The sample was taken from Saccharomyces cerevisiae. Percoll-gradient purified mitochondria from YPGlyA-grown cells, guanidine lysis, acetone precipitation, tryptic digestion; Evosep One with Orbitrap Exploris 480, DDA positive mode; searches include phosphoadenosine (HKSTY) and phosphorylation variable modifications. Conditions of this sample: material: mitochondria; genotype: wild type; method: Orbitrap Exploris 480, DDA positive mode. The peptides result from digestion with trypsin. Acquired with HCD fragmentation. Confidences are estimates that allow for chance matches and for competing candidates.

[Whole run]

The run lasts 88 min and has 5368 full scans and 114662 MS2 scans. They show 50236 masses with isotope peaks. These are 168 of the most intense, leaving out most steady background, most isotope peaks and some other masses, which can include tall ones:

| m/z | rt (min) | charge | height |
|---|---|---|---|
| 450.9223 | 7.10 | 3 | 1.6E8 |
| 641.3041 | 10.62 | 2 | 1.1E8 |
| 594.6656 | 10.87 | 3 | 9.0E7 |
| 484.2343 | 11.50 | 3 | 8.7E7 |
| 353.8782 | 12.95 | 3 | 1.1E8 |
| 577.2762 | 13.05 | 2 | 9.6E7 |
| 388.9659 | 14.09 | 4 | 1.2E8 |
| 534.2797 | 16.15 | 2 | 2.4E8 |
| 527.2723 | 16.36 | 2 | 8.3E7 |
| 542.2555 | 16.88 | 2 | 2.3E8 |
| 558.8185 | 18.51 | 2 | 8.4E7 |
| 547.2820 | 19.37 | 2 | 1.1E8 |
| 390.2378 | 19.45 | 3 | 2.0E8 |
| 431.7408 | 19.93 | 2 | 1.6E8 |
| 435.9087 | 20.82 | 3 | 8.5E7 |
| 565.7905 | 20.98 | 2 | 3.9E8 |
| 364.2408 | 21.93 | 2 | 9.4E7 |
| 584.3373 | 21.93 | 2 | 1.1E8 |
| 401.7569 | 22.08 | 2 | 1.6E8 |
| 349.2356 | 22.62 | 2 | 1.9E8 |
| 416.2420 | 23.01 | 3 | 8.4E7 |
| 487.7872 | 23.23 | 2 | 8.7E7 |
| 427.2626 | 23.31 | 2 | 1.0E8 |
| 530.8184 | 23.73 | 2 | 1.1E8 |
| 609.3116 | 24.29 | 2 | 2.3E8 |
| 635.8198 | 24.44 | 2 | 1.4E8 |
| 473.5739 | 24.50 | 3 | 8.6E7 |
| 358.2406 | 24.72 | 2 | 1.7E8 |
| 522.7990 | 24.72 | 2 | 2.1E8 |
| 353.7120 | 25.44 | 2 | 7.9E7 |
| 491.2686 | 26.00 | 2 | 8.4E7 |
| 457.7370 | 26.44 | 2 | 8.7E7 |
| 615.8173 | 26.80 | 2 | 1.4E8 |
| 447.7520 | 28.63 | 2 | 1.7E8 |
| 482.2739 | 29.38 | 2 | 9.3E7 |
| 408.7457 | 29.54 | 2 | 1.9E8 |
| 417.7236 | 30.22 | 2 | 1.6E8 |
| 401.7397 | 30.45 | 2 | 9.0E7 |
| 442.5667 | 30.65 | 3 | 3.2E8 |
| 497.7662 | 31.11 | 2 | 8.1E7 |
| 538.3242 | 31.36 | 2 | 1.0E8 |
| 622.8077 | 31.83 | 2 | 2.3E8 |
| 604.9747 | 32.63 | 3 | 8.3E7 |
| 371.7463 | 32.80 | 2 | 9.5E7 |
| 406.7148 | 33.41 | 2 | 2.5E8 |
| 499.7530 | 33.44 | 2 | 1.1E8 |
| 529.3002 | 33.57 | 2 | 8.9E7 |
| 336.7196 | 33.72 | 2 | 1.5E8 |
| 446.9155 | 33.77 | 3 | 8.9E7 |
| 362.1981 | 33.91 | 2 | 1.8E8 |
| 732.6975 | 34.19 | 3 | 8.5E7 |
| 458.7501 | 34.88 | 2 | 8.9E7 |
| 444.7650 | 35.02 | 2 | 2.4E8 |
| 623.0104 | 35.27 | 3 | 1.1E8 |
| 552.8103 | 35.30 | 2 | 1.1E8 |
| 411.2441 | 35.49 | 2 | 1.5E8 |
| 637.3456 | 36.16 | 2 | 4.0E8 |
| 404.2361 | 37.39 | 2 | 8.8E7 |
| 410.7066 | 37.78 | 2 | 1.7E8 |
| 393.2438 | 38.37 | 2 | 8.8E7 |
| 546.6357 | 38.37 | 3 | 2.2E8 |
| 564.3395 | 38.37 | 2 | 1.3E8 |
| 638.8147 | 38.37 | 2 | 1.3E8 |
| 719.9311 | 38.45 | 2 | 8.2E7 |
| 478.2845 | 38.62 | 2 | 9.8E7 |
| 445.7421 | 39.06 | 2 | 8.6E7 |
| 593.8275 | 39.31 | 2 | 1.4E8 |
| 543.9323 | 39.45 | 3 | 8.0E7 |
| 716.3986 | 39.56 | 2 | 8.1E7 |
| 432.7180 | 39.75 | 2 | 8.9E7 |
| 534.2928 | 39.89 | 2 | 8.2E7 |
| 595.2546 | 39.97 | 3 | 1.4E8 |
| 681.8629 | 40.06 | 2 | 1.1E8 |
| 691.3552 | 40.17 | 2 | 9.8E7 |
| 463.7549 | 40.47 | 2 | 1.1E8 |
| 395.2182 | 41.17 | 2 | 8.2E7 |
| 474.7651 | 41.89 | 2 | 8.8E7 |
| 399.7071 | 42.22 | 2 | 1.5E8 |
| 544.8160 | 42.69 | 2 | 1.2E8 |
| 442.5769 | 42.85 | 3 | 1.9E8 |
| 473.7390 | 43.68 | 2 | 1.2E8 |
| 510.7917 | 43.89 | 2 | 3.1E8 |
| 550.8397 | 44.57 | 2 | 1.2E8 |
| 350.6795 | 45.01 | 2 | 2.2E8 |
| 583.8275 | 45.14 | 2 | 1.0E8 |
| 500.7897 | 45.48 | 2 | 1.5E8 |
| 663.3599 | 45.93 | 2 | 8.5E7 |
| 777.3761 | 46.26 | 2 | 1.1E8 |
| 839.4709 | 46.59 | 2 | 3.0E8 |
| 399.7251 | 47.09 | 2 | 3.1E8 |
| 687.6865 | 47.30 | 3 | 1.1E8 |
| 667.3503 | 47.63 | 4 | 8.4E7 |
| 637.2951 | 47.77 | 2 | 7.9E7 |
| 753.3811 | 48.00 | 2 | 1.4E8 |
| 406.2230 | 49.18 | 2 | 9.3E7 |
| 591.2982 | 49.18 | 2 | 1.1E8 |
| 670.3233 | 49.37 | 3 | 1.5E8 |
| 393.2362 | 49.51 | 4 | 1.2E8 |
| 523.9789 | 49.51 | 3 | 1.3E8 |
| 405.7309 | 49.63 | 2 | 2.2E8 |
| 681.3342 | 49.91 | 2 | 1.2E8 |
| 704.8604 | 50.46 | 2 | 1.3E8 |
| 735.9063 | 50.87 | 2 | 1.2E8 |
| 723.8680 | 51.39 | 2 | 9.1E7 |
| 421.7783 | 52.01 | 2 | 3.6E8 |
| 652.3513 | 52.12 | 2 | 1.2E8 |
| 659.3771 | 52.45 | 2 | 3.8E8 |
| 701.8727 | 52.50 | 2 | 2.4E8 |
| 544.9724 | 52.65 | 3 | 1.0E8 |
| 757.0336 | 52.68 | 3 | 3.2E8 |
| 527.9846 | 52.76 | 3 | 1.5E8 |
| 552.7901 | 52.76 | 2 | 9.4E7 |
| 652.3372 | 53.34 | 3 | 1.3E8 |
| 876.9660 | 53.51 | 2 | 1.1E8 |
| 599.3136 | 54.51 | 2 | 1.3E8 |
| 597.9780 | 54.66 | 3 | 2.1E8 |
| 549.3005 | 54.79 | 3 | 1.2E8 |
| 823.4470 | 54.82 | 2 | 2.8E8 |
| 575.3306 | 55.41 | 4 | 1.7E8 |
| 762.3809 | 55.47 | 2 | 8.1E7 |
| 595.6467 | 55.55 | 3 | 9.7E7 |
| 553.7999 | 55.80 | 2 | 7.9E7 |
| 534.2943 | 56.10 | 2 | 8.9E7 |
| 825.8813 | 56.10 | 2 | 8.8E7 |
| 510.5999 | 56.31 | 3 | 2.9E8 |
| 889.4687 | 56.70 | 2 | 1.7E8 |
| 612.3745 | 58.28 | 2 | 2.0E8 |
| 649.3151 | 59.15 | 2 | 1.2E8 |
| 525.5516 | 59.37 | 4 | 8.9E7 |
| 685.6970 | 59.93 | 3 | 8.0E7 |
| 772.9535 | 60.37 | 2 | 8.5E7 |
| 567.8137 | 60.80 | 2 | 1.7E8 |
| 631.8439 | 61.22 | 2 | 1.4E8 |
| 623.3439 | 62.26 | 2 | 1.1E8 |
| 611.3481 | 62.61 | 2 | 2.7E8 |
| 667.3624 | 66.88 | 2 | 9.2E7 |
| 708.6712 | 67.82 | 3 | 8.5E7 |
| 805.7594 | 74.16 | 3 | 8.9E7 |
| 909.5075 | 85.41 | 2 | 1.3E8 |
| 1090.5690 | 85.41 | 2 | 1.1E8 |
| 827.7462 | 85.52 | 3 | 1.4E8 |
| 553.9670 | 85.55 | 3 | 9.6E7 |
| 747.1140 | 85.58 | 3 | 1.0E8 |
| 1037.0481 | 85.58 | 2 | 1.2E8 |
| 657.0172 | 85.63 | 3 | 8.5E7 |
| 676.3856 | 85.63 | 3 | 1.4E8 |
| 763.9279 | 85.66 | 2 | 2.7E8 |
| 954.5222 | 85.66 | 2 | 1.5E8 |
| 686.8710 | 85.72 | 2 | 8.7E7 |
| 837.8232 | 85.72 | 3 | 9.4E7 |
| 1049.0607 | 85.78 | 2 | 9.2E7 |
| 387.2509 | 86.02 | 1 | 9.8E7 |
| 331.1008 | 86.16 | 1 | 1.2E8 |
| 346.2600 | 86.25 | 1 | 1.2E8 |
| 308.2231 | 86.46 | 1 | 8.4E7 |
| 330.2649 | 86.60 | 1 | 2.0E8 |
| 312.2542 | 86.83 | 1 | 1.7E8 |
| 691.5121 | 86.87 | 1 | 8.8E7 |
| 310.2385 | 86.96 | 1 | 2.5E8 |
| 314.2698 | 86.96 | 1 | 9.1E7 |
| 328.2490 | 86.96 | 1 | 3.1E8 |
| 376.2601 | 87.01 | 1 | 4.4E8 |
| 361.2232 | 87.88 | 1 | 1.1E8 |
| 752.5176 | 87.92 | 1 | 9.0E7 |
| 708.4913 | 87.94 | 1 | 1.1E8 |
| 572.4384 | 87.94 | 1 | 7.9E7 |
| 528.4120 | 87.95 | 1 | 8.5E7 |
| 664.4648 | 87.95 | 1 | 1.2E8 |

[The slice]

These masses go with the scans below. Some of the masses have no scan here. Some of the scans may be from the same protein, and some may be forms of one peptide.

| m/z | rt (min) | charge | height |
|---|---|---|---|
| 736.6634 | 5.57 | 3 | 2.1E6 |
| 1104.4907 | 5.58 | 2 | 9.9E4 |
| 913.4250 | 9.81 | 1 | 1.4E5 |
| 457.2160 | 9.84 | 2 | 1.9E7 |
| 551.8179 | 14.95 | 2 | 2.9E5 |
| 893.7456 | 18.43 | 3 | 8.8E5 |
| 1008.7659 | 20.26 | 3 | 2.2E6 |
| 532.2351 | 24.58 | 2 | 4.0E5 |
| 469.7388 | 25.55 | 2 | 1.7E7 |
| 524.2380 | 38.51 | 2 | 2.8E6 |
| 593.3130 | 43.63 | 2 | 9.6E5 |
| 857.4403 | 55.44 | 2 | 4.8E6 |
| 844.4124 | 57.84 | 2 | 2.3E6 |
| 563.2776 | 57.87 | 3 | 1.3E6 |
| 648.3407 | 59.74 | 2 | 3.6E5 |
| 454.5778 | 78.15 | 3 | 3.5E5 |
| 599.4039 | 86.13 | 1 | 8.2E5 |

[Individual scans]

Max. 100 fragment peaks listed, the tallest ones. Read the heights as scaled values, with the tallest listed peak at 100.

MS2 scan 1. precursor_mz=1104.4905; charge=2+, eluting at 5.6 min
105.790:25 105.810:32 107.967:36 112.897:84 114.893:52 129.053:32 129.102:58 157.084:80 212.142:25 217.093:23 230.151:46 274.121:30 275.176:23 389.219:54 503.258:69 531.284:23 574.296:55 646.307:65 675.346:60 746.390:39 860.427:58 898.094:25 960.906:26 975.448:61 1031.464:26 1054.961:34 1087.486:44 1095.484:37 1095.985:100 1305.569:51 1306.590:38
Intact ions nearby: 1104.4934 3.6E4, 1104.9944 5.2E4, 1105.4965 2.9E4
Peak annotations: 275.176 -> y2 +QK; 389.219 -> y3 +N; 503.258 -> y4 +N; 574.296 -> y5 +A; 675.346 -> y6 +T; 746.390 -> y7 +A; 860.427 -> y8 +N; 975.448 -> y9 +D; 1305.569 -> y12 +SNE; 960.906 -> y17++; 1054.961 -> y19++ +ST; 531.284 -> b5; 646.307 -> b6 +D; 129.102 -> y1-H2O; 1087.486 -> y10-NH3; 1095.484 -> p-H2O++; 1095.985 -> p-NH3++; 212.142 -> internal TK-H2O; 230.151 -> internal TK
Suggested sequence: VSTKDDEQSNEDNATANNQK
Confidence: confident
Not ruled out: n/a

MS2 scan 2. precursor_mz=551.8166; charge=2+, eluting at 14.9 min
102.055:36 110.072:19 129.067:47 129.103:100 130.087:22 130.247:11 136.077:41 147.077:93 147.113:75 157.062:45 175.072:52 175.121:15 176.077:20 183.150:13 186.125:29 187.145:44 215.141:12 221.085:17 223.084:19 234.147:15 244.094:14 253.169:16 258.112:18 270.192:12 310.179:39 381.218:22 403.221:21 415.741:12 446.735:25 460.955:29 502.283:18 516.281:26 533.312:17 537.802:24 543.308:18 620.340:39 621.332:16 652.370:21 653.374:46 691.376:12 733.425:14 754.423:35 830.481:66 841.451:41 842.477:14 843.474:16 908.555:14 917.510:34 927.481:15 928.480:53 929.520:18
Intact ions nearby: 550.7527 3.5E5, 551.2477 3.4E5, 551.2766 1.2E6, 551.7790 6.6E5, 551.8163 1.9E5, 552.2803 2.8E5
Peak annotations: 175.121 -> y1 +R; 533.312 -> y5; 620.340 -> y6 +S; 733.425 -> y7 +I; 830.481 -> y8 +P; 415.741 -> y8++; 917.510 -> y9 +S; 186.125 -> b2 +GK; 516.281 -> y5-NH3; 543.308 -> p-NH3++
Suggested sequence: GKSPISGISTR
Confidence: confident
Not ruled out: n/a

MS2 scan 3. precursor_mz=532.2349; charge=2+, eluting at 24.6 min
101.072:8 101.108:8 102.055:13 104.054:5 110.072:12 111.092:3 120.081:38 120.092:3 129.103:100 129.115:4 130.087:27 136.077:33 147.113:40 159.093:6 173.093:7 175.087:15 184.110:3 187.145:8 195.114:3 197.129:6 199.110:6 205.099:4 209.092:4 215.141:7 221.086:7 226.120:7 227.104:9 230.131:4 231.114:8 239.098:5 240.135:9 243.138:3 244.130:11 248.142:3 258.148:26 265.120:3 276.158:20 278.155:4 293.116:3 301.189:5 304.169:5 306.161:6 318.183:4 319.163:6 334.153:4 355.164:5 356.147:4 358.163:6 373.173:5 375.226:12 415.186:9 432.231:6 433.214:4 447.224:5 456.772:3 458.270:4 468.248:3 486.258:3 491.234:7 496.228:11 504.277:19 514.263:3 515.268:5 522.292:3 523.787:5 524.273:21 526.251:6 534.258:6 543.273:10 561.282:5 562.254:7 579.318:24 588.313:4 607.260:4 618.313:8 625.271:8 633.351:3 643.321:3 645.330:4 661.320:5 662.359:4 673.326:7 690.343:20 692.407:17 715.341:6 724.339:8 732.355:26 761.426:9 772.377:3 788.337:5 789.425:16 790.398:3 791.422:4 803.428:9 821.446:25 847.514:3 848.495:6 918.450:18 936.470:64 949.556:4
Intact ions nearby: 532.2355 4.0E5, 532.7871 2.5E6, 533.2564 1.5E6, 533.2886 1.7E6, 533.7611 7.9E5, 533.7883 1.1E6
Peak annotations: 147.113 -> y1 +K; 278.155 -> y2 +M; 496.228 -> y4 +AM[+15.9949]; 625.271 -> y5 +E; 788.337 -> y6 +Y; 129.103 -> y1-H2O; 130.087 -> y1-NH3; 432.231 -> y4-CH4SO; 607.260 -> y5-H2O; 724.339 -> y6-CH4SO; 101.072 -> a1; 248.142 -> a2; 101.108 -> Imm-K; 102.055 -> Imm-E; 104.054 -> Imm-M; 120.081 -> Imm-F; 136.077 -> Imm-Y
Suggested sequence: QFYEAM[+15.9949]MK
Confidence: fairly confident
Not ruled out: n/a

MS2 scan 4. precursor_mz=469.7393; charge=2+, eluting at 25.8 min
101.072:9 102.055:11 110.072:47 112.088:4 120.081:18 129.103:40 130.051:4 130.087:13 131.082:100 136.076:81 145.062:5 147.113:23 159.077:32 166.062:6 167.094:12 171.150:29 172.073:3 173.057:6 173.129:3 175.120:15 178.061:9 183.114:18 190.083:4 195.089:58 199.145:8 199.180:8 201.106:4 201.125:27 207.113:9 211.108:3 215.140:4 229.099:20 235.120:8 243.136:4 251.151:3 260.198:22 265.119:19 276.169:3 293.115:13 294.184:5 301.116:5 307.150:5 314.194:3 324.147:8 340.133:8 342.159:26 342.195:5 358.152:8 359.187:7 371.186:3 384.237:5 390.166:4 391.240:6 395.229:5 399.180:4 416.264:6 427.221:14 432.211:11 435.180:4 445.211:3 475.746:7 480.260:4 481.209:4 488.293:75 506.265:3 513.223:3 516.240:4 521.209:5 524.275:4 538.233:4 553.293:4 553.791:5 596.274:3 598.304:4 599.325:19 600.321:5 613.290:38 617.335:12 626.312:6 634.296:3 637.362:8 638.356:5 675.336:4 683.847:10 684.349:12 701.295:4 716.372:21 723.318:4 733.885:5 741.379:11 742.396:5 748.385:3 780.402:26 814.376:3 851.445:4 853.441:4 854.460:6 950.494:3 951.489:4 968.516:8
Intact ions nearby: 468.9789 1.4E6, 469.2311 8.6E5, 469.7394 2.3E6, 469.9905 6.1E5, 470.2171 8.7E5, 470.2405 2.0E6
Peak annotations: 147.113 -> y1 +K; 260.198 -> y2 +I; 391.240 -> y3 +M; 488.293 -> y4 +P; 617.335 -> y5 +E; 780.402 -> y6 +Y; 851.445 -> y7 +A; 159.077 -> b2 +SA; 129.103 -> y1-H2O; 130.087 -> y1-NH3; 599.325 -> y5-H2O; 131.082 -> a2; 390.166 -> internal YEP; 521.209 -> internal YEPM; 102.055 -> Imm-E; 136.076 -> Imm-Y
Suggested sequence: SAYEPMIK
Confidence: confident
Not ruled out: n/a

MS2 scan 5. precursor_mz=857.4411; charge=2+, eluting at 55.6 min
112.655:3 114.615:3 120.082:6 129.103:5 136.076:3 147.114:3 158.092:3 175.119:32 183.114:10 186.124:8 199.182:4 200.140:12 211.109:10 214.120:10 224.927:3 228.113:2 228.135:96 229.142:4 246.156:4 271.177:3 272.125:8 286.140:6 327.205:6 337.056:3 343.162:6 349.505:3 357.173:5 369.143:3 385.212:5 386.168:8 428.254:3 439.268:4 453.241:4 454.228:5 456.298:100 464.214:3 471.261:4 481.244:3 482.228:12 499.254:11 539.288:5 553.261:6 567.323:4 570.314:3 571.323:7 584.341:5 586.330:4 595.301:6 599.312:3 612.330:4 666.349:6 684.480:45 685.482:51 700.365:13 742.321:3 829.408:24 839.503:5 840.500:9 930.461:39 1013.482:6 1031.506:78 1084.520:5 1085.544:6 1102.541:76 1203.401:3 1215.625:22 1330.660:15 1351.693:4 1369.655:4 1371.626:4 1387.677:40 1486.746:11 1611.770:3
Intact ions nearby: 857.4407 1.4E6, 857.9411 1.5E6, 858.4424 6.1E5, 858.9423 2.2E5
Peak annotations: 175.119 -> y1 +R; 246.156 -> y2 +A; 456.298 -> y4 +PL; 571.323 -> y5 +D; 700.365 -> y6 +E; 829.408 -> y7 +E; 930.461 -> y8 +T; 1031.506 -> y9 +T; 1102.541 -> y10 +A; 1215.625 -> y11 +L; 1330.660 -> y12 +D; 1387.677 -> y13 +G; 1486.746 -> y14 +V; 228.135 -> b2 +LN; 327.205 -> b3 +V; 499.254 -> b5 +GD; 612.330 -> b6 +L; 158.092 -> y1-NH3; 439.268 -> y4-NH3; 1013.482 -> y9-H2O; 1084.520 -> y10-H2O; 599.312 -> y11-H2O++; 1369.655 -> y13-H2O; 211.109 -> b2-NH3; 481.244 -> b5-H2O; 482.228 -> b5-NH3; 666.349 -> b7-NH3; 200.140 -> a2; 471.261 -> a5; 584.341 -> a6; 186.124 -> internal NV-CO; 214.120 -> internal NV; 272.125 -> internal VGD; 286.140 -> internal GDL; 385.212 -> internal VGDL; 386.168 -> internal NVGD
Suggested sequence: LNVGDLATTEEDPLAR
Confidence: confident
Not ruled out: n/a

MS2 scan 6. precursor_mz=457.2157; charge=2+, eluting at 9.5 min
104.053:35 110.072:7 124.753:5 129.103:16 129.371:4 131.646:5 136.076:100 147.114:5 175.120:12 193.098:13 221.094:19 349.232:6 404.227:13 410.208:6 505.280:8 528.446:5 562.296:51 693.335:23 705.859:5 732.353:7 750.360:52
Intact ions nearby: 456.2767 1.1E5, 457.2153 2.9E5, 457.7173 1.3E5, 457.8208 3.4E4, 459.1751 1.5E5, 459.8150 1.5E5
Peak annotations: 175.120 -> y1 +R; 404.227 -> y4 +AAS; 505.280 -> y5 +T; 562.296 -> y6 +G; 693.335 -> y7 +M; 750.360 -> y8 +G; 221.094 -> b2 +YG; 732.353 -> y8-H2O; 193.098 -> a2; 104.053 -> Imm-M; 136.076 -> Imm-Y
Suggested sequence: YGMGTAASR
Confidence: confident
Not ruled out: n/a

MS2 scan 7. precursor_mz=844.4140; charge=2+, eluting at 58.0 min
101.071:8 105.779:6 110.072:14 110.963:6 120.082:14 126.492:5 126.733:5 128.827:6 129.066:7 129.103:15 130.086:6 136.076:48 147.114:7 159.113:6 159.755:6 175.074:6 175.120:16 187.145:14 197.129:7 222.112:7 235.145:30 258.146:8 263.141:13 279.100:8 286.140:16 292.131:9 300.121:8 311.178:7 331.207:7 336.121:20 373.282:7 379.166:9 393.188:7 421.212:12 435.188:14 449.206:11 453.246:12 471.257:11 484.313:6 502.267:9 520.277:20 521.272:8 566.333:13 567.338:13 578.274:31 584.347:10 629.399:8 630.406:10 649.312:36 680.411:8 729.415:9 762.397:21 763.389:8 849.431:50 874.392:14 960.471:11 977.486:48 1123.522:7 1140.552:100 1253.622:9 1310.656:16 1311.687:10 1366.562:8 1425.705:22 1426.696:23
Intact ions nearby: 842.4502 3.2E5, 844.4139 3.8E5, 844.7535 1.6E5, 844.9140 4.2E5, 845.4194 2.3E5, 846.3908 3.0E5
Peak annotations: 175.120 -> y1 +R; 393.188 -> y3 +MS; 578.274 -> y5 +GQ; 649.312 -> y6 +A; 762.397 -> y7 +L; 849.431 -> y8 +S; 977.486 -> y9 +Q; 1140.552 -> y10 +Y; 1253.622 -> y11 +I; 1310.656 -> y12 +G; 1425.705 -> y13 +D; 263.141 -> b2 +VY; 435.188 -> b4 +DG; 960.471 -> y9-NH3; 1123.522 -> y10-NH3; 235.145 -> a2; 129.066 -> internal AG; 279.100 -> internal YD; 286.140 -> internal DGI; 292.131 -> internal YQ; 336.121 -> internal YDG; 379.166 -> internal YQS; 449.206 -> internal YDGI; 101.071 -> Imm-Q; 136.076 -> Imm-Y; 1426.696 -> y13 isotope
Suggested sequence: VYDGIYQSLAGQMSR
Confidence: confident
Not ruled out: n/a

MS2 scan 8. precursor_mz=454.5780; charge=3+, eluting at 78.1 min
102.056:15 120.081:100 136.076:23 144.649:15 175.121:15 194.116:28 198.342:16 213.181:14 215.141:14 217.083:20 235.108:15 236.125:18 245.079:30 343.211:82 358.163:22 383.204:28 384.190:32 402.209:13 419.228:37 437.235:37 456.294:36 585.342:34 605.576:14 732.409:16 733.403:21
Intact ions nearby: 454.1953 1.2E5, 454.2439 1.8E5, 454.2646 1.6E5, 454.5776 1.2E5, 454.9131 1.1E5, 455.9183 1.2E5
Peak annotations: 175.121 -> y1 +R; 343.211 -> y3 +PA; 456.294 -> y4 +L; 585.342 -> y5 +E; 732.409 -> y6 +F; 245.079 -> b2 +DE; 358.163 -> b3 +L; 217.083 -> a2; 102.056 -> Imm-E; 120.081 -> Imm-F
Suggested sequence: DELASIFELPAR selected as M+1
Confidence: confident
Not ruled out: n/a

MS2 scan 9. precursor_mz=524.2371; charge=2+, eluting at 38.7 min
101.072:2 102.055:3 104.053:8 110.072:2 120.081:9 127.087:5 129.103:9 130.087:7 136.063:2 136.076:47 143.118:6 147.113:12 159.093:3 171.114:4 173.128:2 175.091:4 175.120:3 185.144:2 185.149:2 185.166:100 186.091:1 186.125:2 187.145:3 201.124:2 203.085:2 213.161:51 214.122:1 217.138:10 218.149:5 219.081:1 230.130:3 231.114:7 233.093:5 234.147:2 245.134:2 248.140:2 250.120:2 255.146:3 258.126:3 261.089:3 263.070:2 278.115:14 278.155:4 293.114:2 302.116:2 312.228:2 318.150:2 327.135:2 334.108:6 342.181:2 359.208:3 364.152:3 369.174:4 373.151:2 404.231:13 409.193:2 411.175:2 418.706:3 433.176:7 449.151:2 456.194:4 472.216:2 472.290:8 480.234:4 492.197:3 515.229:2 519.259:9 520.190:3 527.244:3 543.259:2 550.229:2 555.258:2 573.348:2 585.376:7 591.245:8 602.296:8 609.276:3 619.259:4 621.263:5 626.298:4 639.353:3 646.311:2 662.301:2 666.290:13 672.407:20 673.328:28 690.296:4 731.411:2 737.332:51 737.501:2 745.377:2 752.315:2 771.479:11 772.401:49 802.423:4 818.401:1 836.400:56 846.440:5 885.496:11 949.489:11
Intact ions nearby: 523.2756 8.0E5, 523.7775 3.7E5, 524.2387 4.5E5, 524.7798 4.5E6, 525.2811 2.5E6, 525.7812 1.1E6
Against scan 3, this peptide measures about 16.00 Da lighter. Recurring here: scan 3's y1 and y2. Shifted by that mass: scan 3's y4 to 480.234, y5 to 609.276.
Peak annotations: 147.113 -> y1 +K; 278.155 -> y2 +M; 409.193 -> y3 +M; 480.234 -> y4 +A; 609.276 -> y5 +E; 129.103 -> y1-H2O; 130.087 -> y1-NH3; 258.126 -> b2-H2O; 550.229 -> b4-H2O; 752.315 -> b6-H2O; 101.072 -> a1; 248.140 -> a2; 515.229 -> p-H2O++; 102.055 -> Imm-E; 104.053 -> Imm-M; 120.081 -> Imm-F; 136.076 -> Imm-Y
Suggested sequence: QFYEAMMK
Confidence: fairly confident
Not ruled out: n/a
Probably co-isolated: VLVAM[+15.9949]DWAK [z=2] - 213.161 -> b2; 218.149 -> y2; 312.228 -> b3; 404.231 -> y3; 519.259 -> y4; 666.290 -> y5; 737.332 -> y6; 836.400 -> y7; 949.489 -> y8

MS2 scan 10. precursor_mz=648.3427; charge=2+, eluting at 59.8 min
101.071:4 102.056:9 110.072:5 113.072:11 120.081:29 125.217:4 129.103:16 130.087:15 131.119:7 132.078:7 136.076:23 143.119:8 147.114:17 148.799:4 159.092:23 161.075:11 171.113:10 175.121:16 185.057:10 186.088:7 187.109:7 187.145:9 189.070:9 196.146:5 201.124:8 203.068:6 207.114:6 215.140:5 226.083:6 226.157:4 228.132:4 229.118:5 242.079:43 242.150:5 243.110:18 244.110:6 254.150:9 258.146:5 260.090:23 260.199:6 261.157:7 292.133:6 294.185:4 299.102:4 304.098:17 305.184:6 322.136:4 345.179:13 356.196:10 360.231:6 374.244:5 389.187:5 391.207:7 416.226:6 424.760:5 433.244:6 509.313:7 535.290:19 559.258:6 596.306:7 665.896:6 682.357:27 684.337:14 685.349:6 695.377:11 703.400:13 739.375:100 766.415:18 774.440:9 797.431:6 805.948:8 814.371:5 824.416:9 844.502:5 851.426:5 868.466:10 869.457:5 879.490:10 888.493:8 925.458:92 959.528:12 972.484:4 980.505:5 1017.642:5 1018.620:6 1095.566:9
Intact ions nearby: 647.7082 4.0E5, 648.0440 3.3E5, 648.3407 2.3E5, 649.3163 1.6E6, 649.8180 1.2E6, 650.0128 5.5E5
Peak annotations: 147.114 -> y1 +K; 305.184 -> y3 +AS; 433.244 -> y4 +Q; 596.306 -> y5 +Y; 695.377 -> y6 +V; 766.415 -> y7 +A; 189.070 -> b2 +GM; 304.098 -> b3 +D; 129.103 -> y1-H2O; 130.087 -> y1-NH3; 682.357 -> b7-H2O; 161.075 -> a2; 101.071 -> Imm-Q; 136.076 -> Imm-Y
Suggested sequence: GMDILAVYQASK
Confidence: confident
Not ruled out: n/a

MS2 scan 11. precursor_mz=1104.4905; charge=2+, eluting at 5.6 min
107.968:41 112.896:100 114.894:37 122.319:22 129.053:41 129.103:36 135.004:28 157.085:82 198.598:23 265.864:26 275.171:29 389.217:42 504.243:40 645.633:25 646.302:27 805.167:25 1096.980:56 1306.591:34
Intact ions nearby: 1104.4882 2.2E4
Same precursor as scan 1 and at about the same time. Shared peaks include scan 1's b6, y2 and y3.
Peak annotations: 275.171 -> y2 +QK; 389.217 -> y3 +N; 646.302 -> b6; 129.103 -> y1-H2O
Suggested sequence: VSTKDDEQSNEDNATANNQK
Confidence: tentative
Not ruled out: n/a

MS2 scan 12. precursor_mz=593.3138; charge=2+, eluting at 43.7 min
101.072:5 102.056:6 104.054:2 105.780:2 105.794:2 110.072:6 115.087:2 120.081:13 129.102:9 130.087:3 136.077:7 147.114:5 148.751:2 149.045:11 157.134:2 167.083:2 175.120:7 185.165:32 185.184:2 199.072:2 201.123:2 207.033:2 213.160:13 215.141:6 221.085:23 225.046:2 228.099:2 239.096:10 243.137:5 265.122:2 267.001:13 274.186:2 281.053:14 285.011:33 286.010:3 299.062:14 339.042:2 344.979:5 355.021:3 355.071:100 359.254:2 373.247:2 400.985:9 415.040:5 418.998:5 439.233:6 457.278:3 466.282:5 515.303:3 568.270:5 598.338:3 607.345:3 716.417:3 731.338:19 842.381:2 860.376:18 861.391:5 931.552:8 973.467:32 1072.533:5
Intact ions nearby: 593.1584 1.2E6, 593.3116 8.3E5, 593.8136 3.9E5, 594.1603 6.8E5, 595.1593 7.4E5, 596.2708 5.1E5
Peak annotations: 175.120 -> y1 +R; 439.233 -> y3 +TY; 568.270 -> y4 +E; 731.338 -> y5 +Y; 860.376 -> y6 +E; 973.467 -> y7 +L; 1072.533 -> y8 +V; 213.160 -> b2 +LV; 842.381 -> y6-H2O; 185.165 -> a2; 102.056 -> Imm-E; 136.077 -> Imm-Y
Suggested sequence: LVLEYETYR
Confidence: confident
Not ruled out: n/a

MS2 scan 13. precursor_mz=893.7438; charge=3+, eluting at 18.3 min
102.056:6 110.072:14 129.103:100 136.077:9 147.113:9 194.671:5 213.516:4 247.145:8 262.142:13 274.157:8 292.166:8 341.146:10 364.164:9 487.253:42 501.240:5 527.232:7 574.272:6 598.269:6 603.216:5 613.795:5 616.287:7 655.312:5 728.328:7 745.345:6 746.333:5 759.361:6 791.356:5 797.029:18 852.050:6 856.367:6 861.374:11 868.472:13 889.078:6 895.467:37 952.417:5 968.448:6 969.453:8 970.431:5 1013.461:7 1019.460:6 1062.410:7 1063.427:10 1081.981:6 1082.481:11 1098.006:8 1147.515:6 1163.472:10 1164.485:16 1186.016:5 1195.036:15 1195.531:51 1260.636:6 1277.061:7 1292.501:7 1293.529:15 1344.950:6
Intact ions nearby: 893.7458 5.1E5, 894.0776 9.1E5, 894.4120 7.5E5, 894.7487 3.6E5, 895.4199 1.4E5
Peak annotations: 147.113 -> y1 +K; 262.142 -> y2 +D; 487.253 -> y4 +PQ; 616.287 -> y5 +E; 745.345 -> y6 +E; 1062.410 -> y9 +SDD; 1163.472 -> y10 +T; 1292.501 -> y11 +E; 292.166 -> b2 +KY; 655.312 -> b5 +PEH; 129.103 -> y1-H2O; 364.164 -> y6-H2O++; 1186.016 -> y20-NH3++; 274.157 -> b2-H2O; 501.240 -> b4-NH3; 341.146 -> internal PQD; 102.056 -> Imm-E; 110.072 -> Imm-H; 136.077 -> Imm-Y
Suggested sequence: KYPEHYAEQLKETSDDEEPQDK
Confidence: fairly confident
Not ruled out: n/a

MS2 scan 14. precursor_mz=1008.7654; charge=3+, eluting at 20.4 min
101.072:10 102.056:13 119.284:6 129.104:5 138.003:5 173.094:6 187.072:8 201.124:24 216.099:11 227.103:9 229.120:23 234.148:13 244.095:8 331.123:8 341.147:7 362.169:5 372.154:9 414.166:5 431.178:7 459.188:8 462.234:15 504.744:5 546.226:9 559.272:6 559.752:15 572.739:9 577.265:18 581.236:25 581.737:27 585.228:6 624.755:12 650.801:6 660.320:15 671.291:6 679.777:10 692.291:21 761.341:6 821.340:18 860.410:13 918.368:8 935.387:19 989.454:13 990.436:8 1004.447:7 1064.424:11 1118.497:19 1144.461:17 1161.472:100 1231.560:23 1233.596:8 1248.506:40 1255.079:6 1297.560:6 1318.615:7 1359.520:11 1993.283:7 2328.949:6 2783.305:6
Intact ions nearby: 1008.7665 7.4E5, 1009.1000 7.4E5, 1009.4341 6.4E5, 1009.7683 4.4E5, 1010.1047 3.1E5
Peak annotations: 234.148 -> y2 +SK; 462.234 -> y4 +NN; 577.265 -> y5 +D; 692.291 -> y6 +D; 821.340 -> y7 +E; 935.387 -> y8 +N; 1064.424 -> y9 +E; 1161.472 -> y10 +P; 581.236 -> y10++; 1248.506 -> y11 +S; 624.755 -> y11++; 1297.560 -> y24++; 229.120 -> b2 +VE; 431.178 -> b4 +SD; 559.272 -> b5 +K; 660.320 -> b6 +T; 860.410 -> b8 +AE; 989.454 -> b9 +E; 1118.497 -> b10 +E; 559.752 -> b10++; 1231.560 -> b11 +L; 1318.615 -> b12 +S; 129.104 -> y1-H2O; 918.368 -> y8-NH3; 459.188 -> y8-H2O++; 1144.461 -> y10-NH3; 572.739 -> y10-NH3++; 1359.520 -> y12-NH3; 679.777 -> y12-H2O++; 650.801 -> b12-H2O++; 201.124 -> a2; 173.094 -> internal TA; 187.072 -> internal GE; 216.099 -> internal QS; 227.103 -> internal PE; 244.095 -> internal EN; 341.147 -> internal PEN; 372.154 -> internal GGEQ; 101.072 -> Imm-Q; 102.056 -> Imm-E; 581.737 -> y10++ isotope
Suggested sequence: VESDKTAEEELSSGGEQSPENEDDNNSK
Confidence: confident
Not ruled out: n/a

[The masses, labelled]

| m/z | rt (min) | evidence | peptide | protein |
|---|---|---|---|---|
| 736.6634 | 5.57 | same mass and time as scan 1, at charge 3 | VSTKDDEQSNEDNATANNQK | MIA40 |
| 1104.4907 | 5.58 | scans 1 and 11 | VSTKDDEQSNEDNATANNQK | MIA40 |
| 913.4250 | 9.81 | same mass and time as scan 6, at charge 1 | YGMGTAASR | PDA1 |
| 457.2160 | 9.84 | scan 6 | YGMGTAASR | PDA1 |
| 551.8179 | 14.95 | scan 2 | GKSPISGISTR | TCD2 |
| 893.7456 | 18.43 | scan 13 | KYPEHYAEQLKETSDDEEPQDK | MIA40 |
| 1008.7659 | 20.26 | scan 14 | VESDKTAEEELSSGGEQSPENEDDNNSK | MIA40 |
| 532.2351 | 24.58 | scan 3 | QFYEAM[+15.9949]MK | CYT2 |
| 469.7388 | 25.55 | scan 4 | SAYEPMIK | YMR31 |
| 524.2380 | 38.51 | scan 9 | QFYEAMMK | CYT2 |
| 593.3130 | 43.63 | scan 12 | LVLEYETYR | PDA1 |
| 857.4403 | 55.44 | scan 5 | LNVGDLATTEEDPLAR | TCD2 |
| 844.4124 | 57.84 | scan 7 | VYDGIYQSLAGQMSR | TCD2 |
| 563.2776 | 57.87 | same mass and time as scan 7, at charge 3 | VYDGIYQSLAGQMSR | TCD2 |
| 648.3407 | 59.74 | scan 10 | GMDILAVYQASK | PDA1 |
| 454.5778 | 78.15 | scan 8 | DELASIFELPAR selected as M+1 | YMR31 |
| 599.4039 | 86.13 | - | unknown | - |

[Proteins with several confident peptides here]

- Scans 1, 13 and 14: 3 peptides of Mitochondrial intermembrane space import and assembly protein 40 (MIA40, P36046). These scans cover residues 77-104, 162-181 and 343-364 of its 403 residues. Scan 11 may belong here too.
- Scans 2, 5 and 7: 3 peptides of tRNA threonylcarbamoyladenosine dehydratase 2 (TCD2, P36101). These scans cover residues 222-237, 333-347 and 372-382 of its 447 residues.
- Scans 4 and 8: 2 peptides of Alpha-ketoglutarate dehydrogenase subunit 4, mitochondrial (YMR31, P19955). These scans cover residues 11-18 and 92-103 of its 123 residues.
- Scans 6, 10 and 12: 3 peptides of Pyruvate dehydrogenase E1 component subunit alpha, mitochondrial (PDA1, P16387). These scans cover residues 247-255, 276-287 and 300-308 of its 420 residues.